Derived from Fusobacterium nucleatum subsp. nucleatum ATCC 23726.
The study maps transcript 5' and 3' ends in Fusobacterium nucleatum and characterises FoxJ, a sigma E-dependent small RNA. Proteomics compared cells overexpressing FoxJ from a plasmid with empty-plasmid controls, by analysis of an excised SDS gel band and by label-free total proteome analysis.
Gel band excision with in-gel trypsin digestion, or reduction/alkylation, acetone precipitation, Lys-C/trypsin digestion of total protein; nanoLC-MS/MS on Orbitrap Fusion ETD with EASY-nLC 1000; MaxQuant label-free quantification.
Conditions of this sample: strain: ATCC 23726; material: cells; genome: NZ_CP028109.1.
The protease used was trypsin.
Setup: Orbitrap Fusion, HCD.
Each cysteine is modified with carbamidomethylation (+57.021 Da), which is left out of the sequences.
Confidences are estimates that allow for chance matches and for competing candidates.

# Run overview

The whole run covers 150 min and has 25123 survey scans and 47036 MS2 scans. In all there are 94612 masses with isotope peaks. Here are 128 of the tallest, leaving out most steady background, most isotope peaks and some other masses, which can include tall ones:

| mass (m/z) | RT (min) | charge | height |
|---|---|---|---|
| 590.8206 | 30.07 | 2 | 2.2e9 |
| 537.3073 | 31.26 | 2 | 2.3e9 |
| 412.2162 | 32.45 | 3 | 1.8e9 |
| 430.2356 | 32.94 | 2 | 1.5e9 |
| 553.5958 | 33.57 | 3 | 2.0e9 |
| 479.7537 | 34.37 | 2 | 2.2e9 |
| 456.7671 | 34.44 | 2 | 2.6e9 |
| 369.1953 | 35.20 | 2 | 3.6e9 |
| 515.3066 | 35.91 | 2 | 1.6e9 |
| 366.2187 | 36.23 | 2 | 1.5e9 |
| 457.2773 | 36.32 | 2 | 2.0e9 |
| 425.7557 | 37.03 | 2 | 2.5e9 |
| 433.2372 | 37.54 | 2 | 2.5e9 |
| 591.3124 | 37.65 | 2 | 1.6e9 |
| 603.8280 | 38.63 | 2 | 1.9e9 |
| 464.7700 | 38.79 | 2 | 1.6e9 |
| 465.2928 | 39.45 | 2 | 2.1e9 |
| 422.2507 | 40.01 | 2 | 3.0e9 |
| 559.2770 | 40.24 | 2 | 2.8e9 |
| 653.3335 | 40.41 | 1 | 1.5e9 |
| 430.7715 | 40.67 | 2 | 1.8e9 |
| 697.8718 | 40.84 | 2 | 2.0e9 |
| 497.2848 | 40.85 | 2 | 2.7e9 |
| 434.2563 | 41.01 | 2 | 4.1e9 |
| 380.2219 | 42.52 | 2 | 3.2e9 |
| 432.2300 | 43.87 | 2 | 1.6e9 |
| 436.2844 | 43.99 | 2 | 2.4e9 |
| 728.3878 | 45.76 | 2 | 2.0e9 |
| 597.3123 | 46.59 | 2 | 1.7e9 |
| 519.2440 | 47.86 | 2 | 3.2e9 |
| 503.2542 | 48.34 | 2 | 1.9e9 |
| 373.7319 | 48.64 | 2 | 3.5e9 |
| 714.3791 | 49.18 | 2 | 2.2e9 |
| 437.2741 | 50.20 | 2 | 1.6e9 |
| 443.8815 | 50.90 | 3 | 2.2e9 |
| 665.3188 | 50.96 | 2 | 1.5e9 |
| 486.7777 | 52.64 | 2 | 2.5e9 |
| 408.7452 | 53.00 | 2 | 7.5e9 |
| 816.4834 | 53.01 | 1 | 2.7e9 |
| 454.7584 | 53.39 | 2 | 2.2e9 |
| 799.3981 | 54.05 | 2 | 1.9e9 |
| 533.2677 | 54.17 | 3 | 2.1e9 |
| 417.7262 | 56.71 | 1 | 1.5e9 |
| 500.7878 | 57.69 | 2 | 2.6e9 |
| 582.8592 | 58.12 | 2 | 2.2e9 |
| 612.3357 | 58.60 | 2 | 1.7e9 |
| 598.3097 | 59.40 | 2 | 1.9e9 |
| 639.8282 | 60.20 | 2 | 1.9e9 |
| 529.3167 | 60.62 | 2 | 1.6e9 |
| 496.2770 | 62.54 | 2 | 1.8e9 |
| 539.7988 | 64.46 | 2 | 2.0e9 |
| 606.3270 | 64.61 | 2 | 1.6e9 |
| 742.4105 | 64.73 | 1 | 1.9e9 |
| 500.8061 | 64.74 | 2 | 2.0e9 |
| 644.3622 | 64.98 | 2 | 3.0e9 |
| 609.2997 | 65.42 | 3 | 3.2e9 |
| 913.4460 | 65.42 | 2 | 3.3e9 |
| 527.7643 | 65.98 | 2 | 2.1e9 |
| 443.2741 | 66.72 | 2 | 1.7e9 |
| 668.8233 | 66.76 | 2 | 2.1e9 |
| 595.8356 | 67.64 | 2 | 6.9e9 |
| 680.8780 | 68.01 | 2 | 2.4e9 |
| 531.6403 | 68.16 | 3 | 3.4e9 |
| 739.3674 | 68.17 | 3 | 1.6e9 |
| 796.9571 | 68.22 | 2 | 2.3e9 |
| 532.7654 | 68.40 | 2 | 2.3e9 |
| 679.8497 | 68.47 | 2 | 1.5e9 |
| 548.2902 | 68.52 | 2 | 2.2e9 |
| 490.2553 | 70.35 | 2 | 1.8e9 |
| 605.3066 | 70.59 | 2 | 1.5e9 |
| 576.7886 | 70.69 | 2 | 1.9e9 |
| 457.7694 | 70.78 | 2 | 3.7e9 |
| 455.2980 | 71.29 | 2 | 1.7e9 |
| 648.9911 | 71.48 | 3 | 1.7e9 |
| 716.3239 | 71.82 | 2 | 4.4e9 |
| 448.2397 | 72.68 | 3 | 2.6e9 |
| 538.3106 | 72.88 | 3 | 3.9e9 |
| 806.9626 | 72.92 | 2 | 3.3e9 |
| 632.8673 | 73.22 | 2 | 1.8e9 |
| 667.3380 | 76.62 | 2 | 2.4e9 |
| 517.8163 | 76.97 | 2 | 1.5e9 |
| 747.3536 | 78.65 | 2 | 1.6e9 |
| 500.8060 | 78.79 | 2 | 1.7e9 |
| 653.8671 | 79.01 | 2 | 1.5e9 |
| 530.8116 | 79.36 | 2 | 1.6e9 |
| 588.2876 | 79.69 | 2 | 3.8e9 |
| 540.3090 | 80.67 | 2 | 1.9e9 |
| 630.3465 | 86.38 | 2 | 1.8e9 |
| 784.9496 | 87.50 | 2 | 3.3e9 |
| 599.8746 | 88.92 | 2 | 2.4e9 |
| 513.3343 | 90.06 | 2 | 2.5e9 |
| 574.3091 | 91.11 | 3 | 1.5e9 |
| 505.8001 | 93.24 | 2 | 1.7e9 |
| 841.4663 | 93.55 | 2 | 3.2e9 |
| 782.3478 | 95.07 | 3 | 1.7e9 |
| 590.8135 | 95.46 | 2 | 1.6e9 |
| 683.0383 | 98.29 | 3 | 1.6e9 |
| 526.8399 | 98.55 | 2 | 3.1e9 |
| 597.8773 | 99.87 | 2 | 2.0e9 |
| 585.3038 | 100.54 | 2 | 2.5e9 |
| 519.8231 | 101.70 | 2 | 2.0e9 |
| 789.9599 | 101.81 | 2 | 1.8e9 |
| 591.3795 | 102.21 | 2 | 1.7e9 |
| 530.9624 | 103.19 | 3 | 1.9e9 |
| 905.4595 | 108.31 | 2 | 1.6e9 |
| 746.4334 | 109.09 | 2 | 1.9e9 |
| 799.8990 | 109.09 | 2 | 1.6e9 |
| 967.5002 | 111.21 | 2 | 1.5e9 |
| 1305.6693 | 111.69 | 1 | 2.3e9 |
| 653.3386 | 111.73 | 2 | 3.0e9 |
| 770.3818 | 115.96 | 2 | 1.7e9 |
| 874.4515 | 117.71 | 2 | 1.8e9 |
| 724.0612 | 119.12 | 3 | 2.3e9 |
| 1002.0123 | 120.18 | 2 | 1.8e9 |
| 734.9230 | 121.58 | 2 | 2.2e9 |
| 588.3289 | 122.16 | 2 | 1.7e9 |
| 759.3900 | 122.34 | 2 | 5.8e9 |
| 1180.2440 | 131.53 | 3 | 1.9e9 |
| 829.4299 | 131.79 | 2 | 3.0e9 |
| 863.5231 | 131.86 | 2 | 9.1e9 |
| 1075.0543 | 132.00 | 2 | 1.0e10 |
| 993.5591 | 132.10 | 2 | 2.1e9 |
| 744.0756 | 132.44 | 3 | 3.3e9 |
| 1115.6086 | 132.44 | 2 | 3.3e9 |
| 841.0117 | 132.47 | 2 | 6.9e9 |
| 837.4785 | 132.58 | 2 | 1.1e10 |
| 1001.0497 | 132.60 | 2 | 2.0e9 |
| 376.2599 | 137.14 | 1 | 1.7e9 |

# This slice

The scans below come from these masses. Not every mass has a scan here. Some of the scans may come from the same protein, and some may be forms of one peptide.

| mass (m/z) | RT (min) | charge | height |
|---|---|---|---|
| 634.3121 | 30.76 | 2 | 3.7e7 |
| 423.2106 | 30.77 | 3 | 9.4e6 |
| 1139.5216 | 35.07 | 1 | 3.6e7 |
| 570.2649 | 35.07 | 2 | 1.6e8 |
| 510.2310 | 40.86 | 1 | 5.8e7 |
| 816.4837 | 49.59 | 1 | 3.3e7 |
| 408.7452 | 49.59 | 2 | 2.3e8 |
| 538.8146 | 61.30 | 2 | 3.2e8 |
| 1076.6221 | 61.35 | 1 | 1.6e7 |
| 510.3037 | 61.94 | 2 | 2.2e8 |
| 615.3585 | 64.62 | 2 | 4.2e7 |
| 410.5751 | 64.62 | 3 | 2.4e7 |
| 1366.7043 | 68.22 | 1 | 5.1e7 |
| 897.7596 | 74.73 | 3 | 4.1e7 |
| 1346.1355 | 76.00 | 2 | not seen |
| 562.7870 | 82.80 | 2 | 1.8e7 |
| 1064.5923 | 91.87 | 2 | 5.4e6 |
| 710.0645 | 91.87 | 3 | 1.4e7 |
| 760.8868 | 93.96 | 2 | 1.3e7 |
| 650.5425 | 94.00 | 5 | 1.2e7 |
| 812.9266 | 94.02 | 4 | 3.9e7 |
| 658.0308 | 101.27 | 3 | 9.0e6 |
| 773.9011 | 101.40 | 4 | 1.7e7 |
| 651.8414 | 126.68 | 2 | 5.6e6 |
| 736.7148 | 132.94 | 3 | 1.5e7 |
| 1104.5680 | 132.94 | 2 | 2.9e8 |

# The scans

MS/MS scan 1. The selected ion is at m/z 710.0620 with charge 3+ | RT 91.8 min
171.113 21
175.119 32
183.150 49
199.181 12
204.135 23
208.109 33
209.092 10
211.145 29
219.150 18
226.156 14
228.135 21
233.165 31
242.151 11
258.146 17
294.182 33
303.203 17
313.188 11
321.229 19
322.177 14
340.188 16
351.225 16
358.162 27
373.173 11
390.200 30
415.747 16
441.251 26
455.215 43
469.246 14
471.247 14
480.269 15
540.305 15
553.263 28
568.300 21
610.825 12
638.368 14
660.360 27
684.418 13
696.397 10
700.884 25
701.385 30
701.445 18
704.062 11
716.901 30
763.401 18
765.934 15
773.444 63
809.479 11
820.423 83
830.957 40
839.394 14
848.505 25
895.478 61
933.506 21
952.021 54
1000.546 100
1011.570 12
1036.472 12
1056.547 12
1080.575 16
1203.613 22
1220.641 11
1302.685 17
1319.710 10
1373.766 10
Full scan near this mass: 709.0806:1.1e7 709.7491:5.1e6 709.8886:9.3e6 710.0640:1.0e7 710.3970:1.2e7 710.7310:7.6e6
Matched peaks: y1+ 175.119; y6+ 701.445; y6++ 351.225; y7++ 415.747; y8++ 480.269; y10+ 1220.641; y10++ 610.825; y11+ 1319.710; y11++ 660.360; y12++ 716.901; y13++ 773.444; y14++ 830.957; y15++ 895.478; y16++ 952.021; y17++ 1000.546; b2+ 226.156; b6+ 696.397; b7+ 809.479; y6-NH3+ 684.418; y9-NH3+ 1056.547; y10-NH3+ 1203.613; y11-NH3+ 1302.685; b3-H2O+ 321.229; b6-NH3++ 340.188; prec-H2O+++ 704.062; internal PL-CO 183.150; internal PL 211.145; internal GVT 258.146; internal LED 358.162; internal PLED 455.215; internal LEDI 471.247; internal PLEDI 568.300
Sequence: KPLEDIIVFNEEGVTIRR 99%
Protein: OmpA family protein (ompF, D5RC11)
Further peaks fit a co-eluting peptide: QPIFIGPLYNEK [z=2] - y3+ 390.200; y4+ 553.263; y6+ 763.401; y7+ 820.423; y8+ 933.506; y9+ 1080.575

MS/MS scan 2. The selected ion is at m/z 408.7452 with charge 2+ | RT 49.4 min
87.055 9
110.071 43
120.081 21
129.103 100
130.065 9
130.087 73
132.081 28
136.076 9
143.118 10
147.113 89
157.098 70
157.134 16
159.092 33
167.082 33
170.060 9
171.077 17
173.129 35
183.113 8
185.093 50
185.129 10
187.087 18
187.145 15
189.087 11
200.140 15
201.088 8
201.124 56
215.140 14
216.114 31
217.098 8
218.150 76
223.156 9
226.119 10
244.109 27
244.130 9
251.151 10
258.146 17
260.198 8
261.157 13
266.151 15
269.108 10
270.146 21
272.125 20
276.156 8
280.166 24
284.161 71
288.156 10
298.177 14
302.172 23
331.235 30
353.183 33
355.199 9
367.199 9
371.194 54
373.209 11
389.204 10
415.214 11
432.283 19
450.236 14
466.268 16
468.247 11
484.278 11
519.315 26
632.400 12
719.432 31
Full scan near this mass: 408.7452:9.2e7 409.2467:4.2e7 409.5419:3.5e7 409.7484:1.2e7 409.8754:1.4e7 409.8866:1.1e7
Matched peaks: y1+ 147.113; y2+ 218.150; y3+ 331.235; y4+ 432.283; y5+ 519.315; y6+ 632.400; y7+ 719.432; b2+ 185.093; b3+ 298.177; y1-H2O+ 129.103; y1-NH3+ 130.087; y2-H2O+ 200.140; y2-NH3+ 201.124; b2-H2O+ 167.082; b3-H2O+ 280.166; b4-H2O+ 367.199; b5-H2O+ 468.247; a2+ 157.098; internal LA-CO 157.134; internal ST-H2O 171.077; internal LA 185.129; internal TL-CO 187.145; internal ST 189.087; internal TL 215.140; internal SLS-H2O 270.146; internal LST-H2O 284.161; internal SLS 288.156; internal LST 302.172; internal STLA 373.209; internal SLST 389.204
Sequence: PSLSTLAK 99%
Protein: OmpA family protein (ompF, D5RC11)

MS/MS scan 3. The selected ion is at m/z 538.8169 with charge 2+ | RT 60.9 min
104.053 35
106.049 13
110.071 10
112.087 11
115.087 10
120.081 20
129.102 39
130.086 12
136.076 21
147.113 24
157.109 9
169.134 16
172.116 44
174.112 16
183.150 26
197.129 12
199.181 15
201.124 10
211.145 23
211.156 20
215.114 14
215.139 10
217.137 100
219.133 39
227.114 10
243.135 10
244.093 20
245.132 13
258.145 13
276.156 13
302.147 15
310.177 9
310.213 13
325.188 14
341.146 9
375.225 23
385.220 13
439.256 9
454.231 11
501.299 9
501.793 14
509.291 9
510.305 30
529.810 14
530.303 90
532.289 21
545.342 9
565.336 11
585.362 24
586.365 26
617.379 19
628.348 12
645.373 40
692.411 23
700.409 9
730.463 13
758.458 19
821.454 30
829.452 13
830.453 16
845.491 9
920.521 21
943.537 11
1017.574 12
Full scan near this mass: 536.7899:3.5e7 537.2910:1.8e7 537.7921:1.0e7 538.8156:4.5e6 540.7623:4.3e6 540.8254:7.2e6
Matched peaks: y5+ 545.342; y6+ 692.411; y7+ 821.454; y8+ 920.521; b3+ 385.220; b4+ 532.289; b5+ 645.373; b6+ 758.458; b7+ 845.491; b8++ 501.299; y2-NH3+ 215.114; y3-NH3+ 302.147; b5-NH3+ 628.348; a5+ 617.379; a6+ 730.463; prec-H2O++ 529.810; prec-NH3++ 530.303; Imm-R-NH3 112.087; Imm-F 120.081
Sequence: RVEFIISRG 99%
Protein: OmpA family protein (ompF, D5RC11)

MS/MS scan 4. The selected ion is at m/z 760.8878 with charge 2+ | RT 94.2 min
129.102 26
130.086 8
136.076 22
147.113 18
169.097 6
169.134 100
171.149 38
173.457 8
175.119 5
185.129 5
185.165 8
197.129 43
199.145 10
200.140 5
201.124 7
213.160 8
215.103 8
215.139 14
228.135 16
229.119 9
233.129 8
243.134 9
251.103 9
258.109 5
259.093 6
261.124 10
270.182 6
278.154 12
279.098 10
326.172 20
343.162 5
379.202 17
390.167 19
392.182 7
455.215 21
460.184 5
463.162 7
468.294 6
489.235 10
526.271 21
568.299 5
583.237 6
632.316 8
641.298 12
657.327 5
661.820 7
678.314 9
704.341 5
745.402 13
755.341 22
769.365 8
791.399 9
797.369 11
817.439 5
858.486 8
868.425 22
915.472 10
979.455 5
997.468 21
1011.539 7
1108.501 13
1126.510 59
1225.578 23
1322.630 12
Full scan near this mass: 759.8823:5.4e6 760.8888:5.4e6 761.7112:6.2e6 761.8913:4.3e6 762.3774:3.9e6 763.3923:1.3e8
Matched peaks: y1+ 147.113; y2+ 278.154; y3+ 379.202; y4+ 526.271; y5+ 641.298; y6+ 755.341; y7+ 868.425; y8+ 997.468; y9+ 1126.510; y10+ 1225.578; y11+ 1322.630; y11++ 661.820; b2+ 199.145; y1-H2O+ 129.102; y1-NH3+ 130.086; y2-NH3+ 261.124; y8-H2O+ 979.455; y9-H2O+ 1108.501; a2+ 171.149; internal PVE 326.172; internal LND 343.162; internal PVEE 455.215; internal PVEEL 568.299
Sequence: VVPVEELNDFTMK 99%
Protein: Enoyl-CoA hydratase/isomerase family protein (HMPREF0397_1423, D5RDY8)

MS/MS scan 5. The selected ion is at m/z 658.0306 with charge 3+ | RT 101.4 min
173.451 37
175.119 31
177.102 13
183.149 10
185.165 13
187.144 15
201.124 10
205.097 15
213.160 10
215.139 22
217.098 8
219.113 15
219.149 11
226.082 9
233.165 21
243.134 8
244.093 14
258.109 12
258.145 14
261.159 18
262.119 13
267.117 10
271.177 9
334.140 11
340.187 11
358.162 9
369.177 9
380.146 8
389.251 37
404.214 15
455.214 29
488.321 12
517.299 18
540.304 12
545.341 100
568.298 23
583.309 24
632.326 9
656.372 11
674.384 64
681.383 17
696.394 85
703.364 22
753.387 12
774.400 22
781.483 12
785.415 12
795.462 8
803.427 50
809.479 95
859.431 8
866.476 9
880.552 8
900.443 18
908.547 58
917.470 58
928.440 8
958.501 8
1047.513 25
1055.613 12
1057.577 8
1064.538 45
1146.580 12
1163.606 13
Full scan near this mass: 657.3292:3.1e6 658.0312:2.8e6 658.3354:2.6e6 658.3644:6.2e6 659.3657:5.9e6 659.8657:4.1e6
Compared with scan 1, the neutral mass is about 156.09 Da lighter. The peaks in common include scan 1's b6+, b7+ and y1+. Moved by the same mass: that scan's y6+ to 545.341 (y5+ here), y10+ to 1064.538 (y9+ here), y11+ to 1163.606 (y10+ here).
Matched peaks: y1+ 175.119; y3+ 389.251; y4+ 488.321; y5+ 545.341; y6+ 674.384; y7+ 803.427; y8+ 917.470; y9+ 1064.538; y10+ 1163.606; b5+ 583.309; b6+ 696.394; b7+ 809.479; b8+ 908.547; b9+ 1055.613; y2-NH3+ 271.177; y6-H2O+ 656.372; y7-H2O+ 785.415; y8-NH3+ 900.443; y9-NH3+ 1047.513; y10-NH3+ 1146.580; b6-NH3++ 340.187; a7+ 781.483; a8+ 880.552; internal IV-CO 185.165; internal TI-CO 187.144; internal VT 201.124; internal IV 213.160; internal TI 215.139; internal NE-H2O 226.082; internal LE 243.134; internal NE 244.093; internal GVT 258.145; internal FN 262.119; internal LED 358.162; internal PLED 455.214; internal PLEDI 568.298; internal PLEDII 681.383
Sequence: KPLEDIIVFNEEGVTIR 99%
Protein: OmpA family protein (ompF, D5RC11)

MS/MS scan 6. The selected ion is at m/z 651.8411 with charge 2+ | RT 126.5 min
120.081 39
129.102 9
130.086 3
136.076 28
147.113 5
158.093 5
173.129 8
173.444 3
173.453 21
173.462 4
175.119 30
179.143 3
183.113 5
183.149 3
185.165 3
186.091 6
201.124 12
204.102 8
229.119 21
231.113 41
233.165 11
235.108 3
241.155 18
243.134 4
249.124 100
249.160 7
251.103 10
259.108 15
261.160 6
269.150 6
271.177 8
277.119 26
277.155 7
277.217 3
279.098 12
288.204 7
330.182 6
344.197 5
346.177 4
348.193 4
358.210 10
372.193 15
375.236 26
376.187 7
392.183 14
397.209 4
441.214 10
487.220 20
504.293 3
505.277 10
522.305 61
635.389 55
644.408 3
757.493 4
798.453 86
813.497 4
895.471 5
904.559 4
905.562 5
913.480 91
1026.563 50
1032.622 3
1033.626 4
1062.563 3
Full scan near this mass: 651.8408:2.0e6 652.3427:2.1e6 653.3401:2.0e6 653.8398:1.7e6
Matched peaks: y1+ 175.119; y2+ 288.204; y3+ 375.236; y4+ 522.305; y5+ 635.389; y6+ 798.453; y7+ 913.480; y8+ 1026.563; b2+ 277.119; y1-NH3+ 158.093; y2-NH3+ 271.177; y3-NH3+ 358.210; y4-H2O+ 504.293; y4-NH3+ 505.277; y7-H2O+ 895.471; b2-H2O+ 259.108; b3-H2O+ 372.193; b4-H2O+ 487.220; a2+ 249.124; internal SI-CO 173.129; internal SI-H2O 183.113; internal SI 201.124; internal LD 229.119; internal FL-CO 233.165; internal FS 235.108; internal YL-CO 249.160; internal DY-CO 251.103; internal FL 261.160; internal YL 277.155; internal DY 279.098; internal LFS-H2O 330.182; internal LFS 348.193; internal FLD 376.187; internal LDY 392.183; Imm-F 120.081; Imm-Y 136.076
Sequence: EFLDYLFSIR 99%
Protein: DNA alkylation repair protein (HMPREF0397_1365, D5RDT0)

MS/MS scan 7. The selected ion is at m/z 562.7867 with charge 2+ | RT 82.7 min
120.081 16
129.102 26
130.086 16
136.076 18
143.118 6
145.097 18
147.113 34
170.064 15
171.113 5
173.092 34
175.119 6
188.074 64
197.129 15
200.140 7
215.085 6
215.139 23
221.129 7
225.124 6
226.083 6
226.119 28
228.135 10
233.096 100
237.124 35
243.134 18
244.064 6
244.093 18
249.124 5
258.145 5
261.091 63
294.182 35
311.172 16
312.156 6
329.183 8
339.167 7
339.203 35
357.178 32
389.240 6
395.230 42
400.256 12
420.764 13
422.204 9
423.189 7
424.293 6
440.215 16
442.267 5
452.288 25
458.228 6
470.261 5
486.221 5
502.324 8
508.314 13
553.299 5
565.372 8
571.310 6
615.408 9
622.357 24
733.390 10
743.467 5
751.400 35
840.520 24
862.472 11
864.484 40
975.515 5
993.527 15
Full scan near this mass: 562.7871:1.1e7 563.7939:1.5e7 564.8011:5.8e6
Matched peaks: y1+ 147.113; y2+ 294.182; y3+ 395.230; y4+ 508.314; y5+ 622.357; y6+ 751.400; y7+ 864.484; y8+ 993.527; b2+ 261.091; y1-H2O+ 129.102; y1-NH3+ 130.086; y6-H2O+ 733.390; y8-H2O+ 975.515; a2+ 233.096; internal NLT-H2O 311.172; internal NLT 329.183; internal IEN-H2O 339.167; internal IEN 357.178; internal ENLT 458.228; internal IENL 470.261; internal EIEN 486.221; Imm-F 120.081
Sequence: MEIENLTFK 99%
Protein: DNA alkylation repair protein (HMPREF0397_1365, D5RDT0)

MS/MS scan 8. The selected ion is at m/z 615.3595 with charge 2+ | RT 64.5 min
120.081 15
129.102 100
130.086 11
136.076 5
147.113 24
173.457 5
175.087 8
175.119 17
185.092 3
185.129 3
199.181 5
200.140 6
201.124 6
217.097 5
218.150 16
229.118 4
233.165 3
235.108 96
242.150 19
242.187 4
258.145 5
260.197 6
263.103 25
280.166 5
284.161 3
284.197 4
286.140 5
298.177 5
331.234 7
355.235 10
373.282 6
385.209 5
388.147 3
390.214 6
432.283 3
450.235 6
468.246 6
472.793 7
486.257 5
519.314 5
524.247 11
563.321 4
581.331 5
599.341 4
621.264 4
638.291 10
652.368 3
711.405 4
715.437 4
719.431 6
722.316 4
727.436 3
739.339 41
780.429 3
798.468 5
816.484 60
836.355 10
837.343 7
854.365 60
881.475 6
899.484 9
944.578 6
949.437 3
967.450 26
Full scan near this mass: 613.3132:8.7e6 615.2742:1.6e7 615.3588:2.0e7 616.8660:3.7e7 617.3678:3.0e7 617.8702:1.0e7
Against scan 2, the neutral mass is about 413.23 Da heavier. Shared peaks include that scan's y1+, y2+, y3+, y4+, y5+ and y7+. Shifted by that mass: scan 2's b3+ to 711.405 (b7+ here).
Matched peaks: y1+ 147.113; y2+ 218.150; y3+ 331.234; y4+ 432.283; y5+ 519.314; y7+ 719.431; y8+ 816.484; y9+ 944.578; y9++ 472.793; b3+ 286.140; b7+ 711.405; b9+ 899.484; y1-H2O+ 129.102; y1-NH3+ 130.086; y2-H2O+ 200.140; y2-NH3+ 201.124; y8-H2O+ 798.468; b8-H2O+ 780.429; b9-H2O+ 881.475; a3+ 258.145; internal PSL-H2O 280.166; internal PSL 298.177; internal PSLS 385.209; internal PSLST 486.257; internal PSLSTL 599.341
Sequence: DGIKPSLSTLAK 99%
Protein: OmpA family protein (ompF, D5RC11)
Further peaks fit a co-eluting peptide: DFIDTNGYER [z=2] - y1+ 175.119; b2+ 263.103; y4+ 524.247; y5+ 638.291; y6+ 739.339; y7+ 854.365; y8+ 967.450

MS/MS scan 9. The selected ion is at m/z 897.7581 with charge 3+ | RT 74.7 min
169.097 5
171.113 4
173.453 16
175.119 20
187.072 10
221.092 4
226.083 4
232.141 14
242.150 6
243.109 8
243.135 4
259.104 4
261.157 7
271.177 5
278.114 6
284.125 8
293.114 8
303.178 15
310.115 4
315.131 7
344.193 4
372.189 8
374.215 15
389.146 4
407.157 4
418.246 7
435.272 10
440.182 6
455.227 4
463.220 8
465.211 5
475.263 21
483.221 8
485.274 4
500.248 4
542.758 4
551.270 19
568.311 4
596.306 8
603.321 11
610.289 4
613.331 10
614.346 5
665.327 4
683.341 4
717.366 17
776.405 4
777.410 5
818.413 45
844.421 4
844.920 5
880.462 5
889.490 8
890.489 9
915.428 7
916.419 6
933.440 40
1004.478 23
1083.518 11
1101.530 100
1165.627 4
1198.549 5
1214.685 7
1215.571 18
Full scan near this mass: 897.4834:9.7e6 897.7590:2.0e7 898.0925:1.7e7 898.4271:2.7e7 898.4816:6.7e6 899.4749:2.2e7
Matched peaks: y1+ 175.119; y2+ 232.141; y3+ 303.178; y4+ 374.215; y5+ 475.263; y6+ 603.321; y7+ 717.366; y8+ 818.413; y9+ 933.440; y10+ 1004.478; y11+ 1101.530; y11++ 551.270; y12+ 1215.571; b3+ 242.150; b6+ 500.248; b7+ 613.331; y9-H2O+ 915.428; y9-NH3+ 916.419; y11-H2O+ 1083.518; y11-NH3++ 542.758; y12-NH3+ 1198.549; b6-NH3+ 483.221; b7-NH3+ 596.306; b8-NH3+ 683.341; internal PA 169.097; internal IG 171.113; internal EG 187.072; internal GY 221.092; internal QN 243.109; internal IE 243.135; internal GSN 259.104; internal GYG 278.114; internal PAD 284.125; internal GEQ 315.131; internal IGSN 372.189; internal EGYG 407.157; internal IEGY 463.220
Sequence: GAIGSNISIEGYGEQNPADTNQTAAGR 99%
Protein: OmpA family protein (ompF, D5RC11)

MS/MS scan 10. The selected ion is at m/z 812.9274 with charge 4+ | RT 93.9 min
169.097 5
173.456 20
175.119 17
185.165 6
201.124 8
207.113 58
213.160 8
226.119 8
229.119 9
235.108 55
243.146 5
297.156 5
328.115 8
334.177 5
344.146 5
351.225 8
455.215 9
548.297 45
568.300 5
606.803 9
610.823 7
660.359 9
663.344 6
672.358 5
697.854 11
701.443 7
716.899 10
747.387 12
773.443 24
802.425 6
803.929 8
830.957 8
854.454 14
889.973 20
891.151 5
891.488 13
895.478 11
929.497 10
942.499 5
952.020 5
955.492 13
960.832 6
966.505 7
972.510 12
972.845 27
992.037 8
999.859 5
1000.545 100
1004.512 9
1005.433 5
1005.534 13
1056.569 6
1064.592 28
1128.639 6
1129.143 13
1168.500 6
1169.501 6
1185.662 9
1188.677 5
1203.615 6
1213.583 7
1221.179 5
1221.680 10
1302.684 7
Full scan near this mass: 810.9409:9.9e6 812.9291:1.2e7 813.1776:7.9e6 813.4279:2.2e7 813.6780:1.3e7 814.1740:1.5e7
Compared with scan 1, the neutral mass is about 1120.52 Da heavier. The peaks in common include scan 1's y10++, y11++, y12++, y13++, y14++, y15++, y16++ and y17++.
Matched peaks: y1+ 175.119; y6+ 701.443; y6++ 351.225; y10++ 610.823; y11++ 660.359; y12++ 716.899; y13++ 773.443; y14++ 830.957; y15++ 895.478; y16++ 952.020; y17++ 1000.545; y18++ 1064.592; y19++ 1128.639; y20++ 1185.662; y21++ 1221.179; y23+++ 891.151; y24+++ 929.497; y25+++ 972.510; y26+++ 1005.534; b2+ 235.108; b3+ 334.177; y8-NH3+ 942.499; y10-NH3+ 1203.615; y11-NH3+ 1302.684; y17-NH3++ 992.037; a2+ 207.113; internal IV-CO 185.165; internal VT 201.124; internal IV 213.160; internal VE 229.119; internal NK 243.146; internal VED 344.146; internal PLED 455.215; internal PLEDI 568.300; y23+++ isotope 891.488; y25+++ isotope 972.845; y19++ isotope 1129.143; y21++ isotope 1221.680
Sequence: YAVEDTEANKKPLEDIIVFNEEGVTIRR 99%
Protein: OmpA family protein (ompF, D5RC11)

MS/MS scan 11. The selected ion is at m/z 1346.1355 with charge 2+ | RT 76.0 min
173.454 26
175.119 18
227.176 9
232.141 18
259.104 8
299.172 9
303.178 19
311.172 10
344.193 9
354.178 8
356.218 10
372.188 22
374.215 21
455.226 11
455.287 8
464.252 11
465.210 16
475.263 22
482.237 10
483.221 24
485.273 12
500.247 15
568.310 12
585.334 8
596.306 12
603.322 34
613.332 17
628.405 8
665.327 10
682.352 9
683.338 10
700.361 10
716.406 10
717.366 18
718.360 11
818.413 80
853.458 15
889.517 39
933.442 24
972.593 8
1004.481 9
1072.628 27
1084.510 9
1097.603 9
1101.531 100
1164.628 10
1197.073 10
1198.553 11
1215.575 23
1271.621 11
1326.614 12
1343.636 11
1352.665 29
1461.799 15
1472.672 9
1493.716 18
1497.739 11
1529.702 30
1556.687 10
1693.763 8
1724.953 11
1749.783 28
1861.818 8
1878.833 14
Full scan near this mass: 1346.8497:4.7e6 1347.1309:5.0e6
Same neutral mass as scan 9, in a different charge state. Shared peaks include that scan's y5+, y6+, y7+, y8+, y9+, y10+, y11+ and y12+.
Matched peaks: y1+ 175.119; y2+ 232.141; y3+ 303.178; y4+ 374.215; y5+ 475.263; y6+ 603.322; y7+ 717.366; y8+ 818.413; y9+ 933.442; y10+ 1004.481; y11+ 1101.531; y12+ 1215.575; y13+ 1343.636; y14+ 1472.672; y15+ 1529.702; y17+ 1749.783; y18+ 1878.833; b4+ 299.172; b6+ 500.247; b7+ 613.332; b8+ 700.361; y11-NH3+ 1084.510; y12-NH3+ 1198.553; y13-NH3+ 1326.614; y18-NH3+ 1861.818; b6-H2O+ 482.237; b6-NH3+ 483.221; b7-NH3+ 596.306; b8-H2O+ 682.352; b8-NH3+ 683.338; a7+ 585.334; internal GSN 259.104; internal IGSN 372.188
Sequence: GAIGSNISIEGYGEQNPADTNQTAAGR 99%
Protein: OmpA family protein (ompF, D5RC11)

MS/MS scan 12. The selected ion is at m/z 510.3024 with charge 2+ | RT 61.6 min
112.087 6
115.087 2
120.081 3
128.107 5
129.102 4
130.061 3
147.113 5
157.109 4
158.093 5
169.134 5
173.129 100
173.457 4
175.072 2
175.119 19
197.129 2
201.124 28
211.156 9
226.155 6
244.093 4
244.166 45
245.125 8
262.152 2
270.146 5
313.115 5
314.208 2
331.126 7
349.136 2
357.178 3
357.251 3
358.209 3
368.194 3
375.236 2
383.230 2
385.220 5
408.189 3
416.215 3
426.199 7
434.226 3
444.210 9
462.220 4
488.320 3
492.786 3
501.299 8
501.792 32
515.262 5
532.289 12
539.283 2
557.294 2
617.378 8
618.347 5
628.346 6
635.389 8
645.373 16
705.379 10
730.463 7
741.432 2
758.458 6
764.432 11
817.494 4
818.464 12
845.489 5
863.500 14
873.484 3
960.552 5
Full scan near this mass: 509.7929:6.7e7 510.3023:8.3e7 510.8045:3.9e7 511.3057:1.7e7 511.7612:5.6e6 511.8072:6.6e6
Relative to scan 3, the neutral mass is about 57.03 Da lighter. The peaks in common include scan 3's b3+, b4+, b5+, b6+ and b7+. Moved by the same mass: scan 3's y5+ to 488.320 (y4+ here), y6+ to 635.389 (y5+ here), y7+ to 764.432 (y6+ here), y8+ to 863.500 (y7+ here).
Matched peaks: y1+ 175.119; y2+ 262.152; y3+ 375.236; y4+ 488.320; y5+ 635.389; y6+ 764.432; y7+ 863.500; b3+ 385.220; b4+ 532.289; b5+ 645.373; b6+ 758.458; b7+ 845.489; y1-H2O+ 157.109; y1-NH3+ 158.093; y2-NH3+ 245.125; y3-NH3+ 358.209; y5-H2O+ 617.378; b3-NH3+ 368.194; b4-NH3+ 515.262; b5-NH3+ 628.346; b6-NH3+ 741.432; a6+ 730.463; a7+ 817.494; prec-H2O++ 501.299; prec-NH3++ 501.792; Imm-R-NH3 112.087; Imm-F 120.081
Sequence: RVEFIISR 99%
Protein: OmpA family protein (ompF, D5RC11)
Further peaks fit a co-eluting peptide: SILSSSSIPK [z=2] - y1+ 147.113; b2+ 201.124; y2+ 244.166; b3+ 314.208; y3+ 357.251; y6+ 618.347; y7+ 705.379; y8+ 818.464

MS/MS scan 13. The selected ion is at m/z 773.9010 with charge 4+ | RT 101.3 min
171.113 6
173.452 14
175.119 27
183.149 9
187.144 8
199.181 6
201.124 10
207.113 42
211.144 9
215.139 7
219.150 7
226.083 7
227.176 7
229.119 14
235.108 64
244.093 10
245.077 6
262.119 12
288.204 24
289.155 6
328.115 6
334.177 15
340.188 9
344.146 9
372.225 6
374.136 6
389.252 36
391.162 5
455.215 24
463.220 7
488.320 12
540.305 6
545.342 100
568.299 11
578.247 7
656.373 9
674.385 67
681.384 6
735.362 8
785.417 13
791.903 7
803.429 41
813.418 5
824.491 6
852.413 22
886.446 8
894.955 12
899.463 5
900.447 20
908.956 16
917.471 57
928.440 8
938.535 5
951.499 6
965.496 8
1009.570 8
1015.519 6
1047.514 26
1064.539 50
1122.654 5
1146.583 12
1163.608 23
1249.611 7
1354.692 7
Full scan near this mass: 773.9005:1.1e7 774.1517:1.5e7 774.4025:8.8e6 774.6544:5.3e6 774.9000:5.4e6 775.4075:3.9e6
Relative to scan 10, this peptide measures about 156.11 Da lighter. Recurring here: scan 10's b2+, b3+ and y1+. Moved by the same mass: that scan's y6+ to 545.342 (y5+ here).
Matched peaks: y1+ 175.119; y2+ 288.204; y3+ 389.252; y4+ 488.320; y5+ 545.342; y6+ 674.385; y7+ 803.429; y8+ 917.471; y9+ 1064.539; y10+ 1163.608; b2+ 235.108; b3+ 334.177; b4+ 463.220; b5+ 578.247; b11+ 1249.611; b15++ 852.413; b16++ 908.956; b17++ 965.496; y3-NH3+ 372.225; y6-H2O+ 656.373; y7-H2O+ 785.417; y8-H2O+ 899.463; y8-NH3+ 900.447; y9-NH3+ 1047.514; y10-NH3+ 1146.583; a2+ 207.113; internal AV 171.113; internal PL-CO 183.149; internal TI-CO 187.144; internal II-CO 199.181; internal VT 201.124; internal PL 211.144; internal TI 215.139; internal NE-H2O 226.083; internal II 227.176; internal VE 229.119; internal NE 244.093; internal ED 245.077; internal FN 262.119; internal PLE 340.188; internal VED 344.146; internal FNE 391.162; internal PLED 455.215; internal PLEDI 568.299; internal PLEDII 681.384
Sequence: YAVEDTEANKKPLEDIIVFNEEGVTIR 99%
Protein: OmpA family protein (ompF, D5RC11)

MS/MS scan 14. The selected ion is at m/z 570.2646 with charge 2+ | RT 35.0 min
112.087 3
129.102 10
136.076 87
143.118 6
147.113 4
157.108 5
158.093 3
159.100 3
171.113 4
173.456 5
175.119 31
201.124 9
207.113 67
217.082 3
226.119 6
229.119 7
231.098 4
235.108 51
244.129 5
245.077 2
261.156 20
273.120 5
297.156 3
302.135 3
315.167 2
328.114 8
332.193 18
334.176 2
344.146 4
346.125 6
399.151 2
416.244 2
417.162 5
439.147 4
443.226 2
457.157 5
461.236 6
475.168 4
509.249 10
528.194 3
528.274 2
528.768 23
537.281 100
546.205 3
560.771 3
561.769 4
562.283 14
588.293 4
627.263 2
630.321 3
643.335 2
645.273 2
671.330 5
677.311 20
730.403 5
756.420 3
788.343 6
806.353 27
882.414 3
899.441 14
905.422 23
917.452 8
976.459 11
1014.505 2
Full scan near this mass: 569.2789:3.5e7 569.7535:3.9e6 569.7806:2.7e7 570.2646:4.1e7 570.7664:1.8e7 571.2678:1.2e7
Matched peaks: y1+ 147.113; y2+ 261.156; y3+ 332.193; y4+ 461.236; y5+ 562.283; y6+ 677.311; y7+ 806.353; y8+ 905.422; y9+ 976.459; b2+ 235.108; b3+ 334.176; y1-H2O+ 129.102; y2-NH3+ 244.129; y3-NH3+ 315.167; y4-H2O+ 443.226; y7-H2O+ 788.343; a2+ 207.113; internal AV-CO 143.118; internal AV 171.113; internal VE-CO 201.124; internal DT 217.082; internal VE 229.119; internal TE 231.098; internal ED 245.077; internal TEA 302.135; internal EDT-H2O 328.114; internal VED 344.146; internal EDT 346.125; internal DTEA 417.162; internal EDTE 475.168; Imm-Y 136.076
Sequence: YAVEDTEANK 99%
Protein: OmpA family protein (ompF, D5RC11)

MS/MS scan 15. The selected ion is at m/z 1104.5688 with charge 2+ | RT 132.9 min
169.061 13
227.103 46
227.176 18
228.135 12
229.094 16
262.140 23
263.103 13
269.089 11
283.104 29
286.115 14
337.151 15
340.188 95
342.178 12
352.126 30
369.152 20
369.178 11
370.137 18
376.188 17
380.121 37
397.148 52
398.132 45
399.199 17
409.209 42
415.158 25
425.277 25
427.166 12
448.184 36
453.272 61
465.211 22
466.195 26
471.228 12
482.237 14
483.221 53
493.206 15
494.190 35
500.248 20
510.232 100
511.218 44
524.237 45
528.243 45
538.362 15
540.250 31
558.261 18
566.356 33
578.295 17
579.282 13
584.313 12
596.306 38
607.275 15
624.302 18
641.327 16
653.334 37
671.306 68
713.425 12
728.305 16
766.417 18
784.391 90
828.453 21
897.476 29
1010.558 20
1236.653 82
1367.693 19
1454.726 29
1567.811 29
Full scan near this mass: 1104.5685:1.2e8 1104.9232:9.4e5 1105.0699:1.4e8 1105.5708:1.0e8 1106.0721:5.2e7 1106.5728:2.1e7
Matched peaks: y2+ 262.140; y3+ 409.209; y4+ 524.237; y5+ 671.306; y6+ 784.391; y7+ 897.476; y8+ 1010.558; y10+ 1236.653; y11+ 1367.693; y12+ 1454.726; y13+ 1567.811; b4+ 415.158; b5+ 528.243; b6+ 641.327; b2-H2O+ 169.061; b3-H2O+ 283.104; b4-H2O+ 397.148; b4-NH3+ 398.132; b5-H2O+ 510.232; b5-NH3+ 511.218; b6-NH3+ 624.302; a5+ 500.248; internal PE 227.103; internal LI 227.176; internal NL 228.135; internal NN 229.094; internal FD 263.103; internal GNN 286.115; internal PEL 340.188; internal NNL 342.178; internal LFD 376.188; internal GNNL 399.199; internal PELI 453.272; internal MPEL 471.228; internal PELIL 566.356; internal PELILF 713.425
Sequence: EGNNLILSMPELILFDFDK 99%
Protein: OmpA family protein (ompF, D5RC11)

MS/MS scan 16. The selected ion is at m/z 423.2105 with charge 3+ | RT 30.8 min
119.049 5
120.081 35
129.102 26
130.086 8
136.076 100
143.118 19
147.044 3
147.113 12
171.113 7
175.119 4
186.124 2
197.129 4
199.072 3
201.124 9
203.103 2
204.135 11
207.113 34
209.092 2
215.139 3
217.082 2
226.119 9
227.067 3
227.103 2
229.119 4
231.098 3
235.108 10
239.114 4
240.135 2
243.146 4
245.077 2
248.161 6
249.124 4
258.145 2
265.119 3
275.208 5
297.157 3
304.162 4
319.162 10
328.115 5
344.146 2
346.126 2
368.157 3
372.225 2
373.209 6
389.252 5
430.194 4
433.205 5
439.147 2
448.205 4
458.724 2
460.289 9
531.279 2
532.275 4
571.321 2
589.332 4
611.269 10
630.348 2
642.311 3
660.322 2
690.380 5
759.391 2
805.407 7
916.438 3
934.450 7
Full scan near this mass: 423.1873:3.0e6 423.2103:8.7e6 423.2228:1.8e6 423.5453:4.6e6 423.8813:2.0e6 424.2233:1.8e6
Against scan 14, this peptide measures about 128.10 Da heavier. The peaks in common include scan 14's b2+ and y1+. Shifted by that mass: that scan's y2+ to 389.252 (y3+ here), y3+ to 460.289 (y4+ here), y4+ to 589.332 (y5+ here), y5+ to 690.380 (y6+ here), y6+ to 805.407 (y7+ here).
Matched peaks: y1+ 147.113; y2+ 275.208; y3+ 389.252; y4+ 460.289; y5+ 589.332; y6+ 690.380; y7+ 805.407; y8+ 934.450; b2+ 235.108; y1-H2O+ 129.102; y1-NH3+ 130.086; y3-NH3+ 372.225; y5-H2O+ 571.321; y8-H2O+ 916.438; y8-H2O++ 458.724; a2+ 207.113; internal AV-CO 143.118; internal AV 171.113; internal DT-H2O 199.072; internal VE-CO 201.124; internal TE-CO 203.103; internal DT 217.082; internal ED-H2O 227.067; internal VE 229.119; internal TE 231.098; internal NK 243.146; internal ED 245.077; internal EDT-H2O 328.115; internal VED 344.146; internal EDT 346.126; Imm-Y 136.076
Sequence: YAVEDTEANKK 99%
Protein: OmpA family protein (ompF, D5RC11)

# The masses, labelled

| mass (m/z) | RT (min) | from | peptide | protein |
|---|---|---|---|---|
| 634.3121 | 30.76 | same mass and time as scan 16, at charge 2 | YAVEDTEANKK | ompF |
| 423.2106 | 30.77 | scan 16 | YAVEDTEANKK | ompF |
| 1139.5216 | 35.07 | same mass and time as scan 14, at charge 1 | YAVEDTEANK | ompF |
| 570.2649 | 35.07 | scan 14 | YAVEDTEANK | ompF |
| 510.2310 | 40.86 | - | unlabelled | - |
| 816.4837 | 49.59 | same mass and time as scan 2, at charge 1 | PSLSTLAK | ompF |
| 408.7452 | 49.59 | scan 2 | PSLSTLAK | ompF |
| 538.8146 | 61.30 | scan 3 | RVEFIISRG | ompF |
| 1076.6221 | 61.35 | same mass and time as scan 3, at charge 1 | RVEFIISRG | ompF |
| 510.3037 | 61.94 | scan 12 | RVEFIISR | ompF |
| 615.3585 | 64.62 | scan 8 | DGIKPSLSTLAK | ompF |
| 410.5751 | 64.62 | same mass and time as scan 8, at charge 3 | DGIKPSLSTLAK | ompF |
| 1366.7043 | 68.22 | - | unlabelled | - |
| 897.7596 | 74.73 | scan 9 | GAIGSNISIEGYGEQNPADTNQTAAGR | ompF |
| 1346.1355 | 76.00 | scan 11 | GAIGSNISIEGYGEQNPADTNQTAAGR | ompF |
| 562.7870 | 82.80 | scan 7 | MEIENLTFK | DNA alkylation repair protein (D5RDT0) |
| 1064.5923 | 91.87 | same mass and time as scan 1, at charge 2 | KPLEDIIVFNEEGVTIRR | ompF |
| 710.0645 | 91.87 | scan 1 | KPLEDIIVFNEEGVTIRR | ompF |
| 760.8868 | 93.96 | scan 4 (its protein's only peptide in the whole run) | VVPVEELNDFTMK | Enoyl-CoA hydratase/isomerase family protein (D5RDY8) (rests on one peptide) |
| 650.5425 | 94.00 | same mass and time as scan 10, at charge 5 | YAVEDTEANKKPLEDIIVFNEEGVTIRR | ompF |
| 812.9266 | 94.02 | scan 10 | YAVEDTEANKKPLEDIIVFNEEGVTIRR | ompF |
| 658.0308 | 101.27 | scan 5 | KPLEDIIVFNEEGVTIR | ompF |
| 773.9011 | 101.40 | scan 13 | YAVEDTEANKKPLEDIIVFNEEGVTIR | ompF |
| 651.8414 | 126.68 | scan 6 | EFLDYLFSIR | DNA alkylation repair protein (D5RDT0) |
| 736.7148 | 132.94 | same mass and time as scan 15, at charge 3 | EGNNLILSMPELILFDFDK | ompF |
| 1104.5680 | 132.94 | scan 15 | EGNNLILSMPELILFDFDK | ompF |

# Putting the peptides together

- Scans 1, 2, 3, 5, 8, 9, 10, 11, 12, 13, 14, 15 and 16: 12 peptides of OmpA family protein (ompF, D5RC11). These scans cover residues 37-83, 88-99, 143-169 and 174-182 of its 182 residues.
- Scans 6 and 7: 2 peptides of DNA alkylation repair protein (HMPREF0397_1365, D5RDT0). These scans cover residues 7-15 and 22-31 of its 253 residues.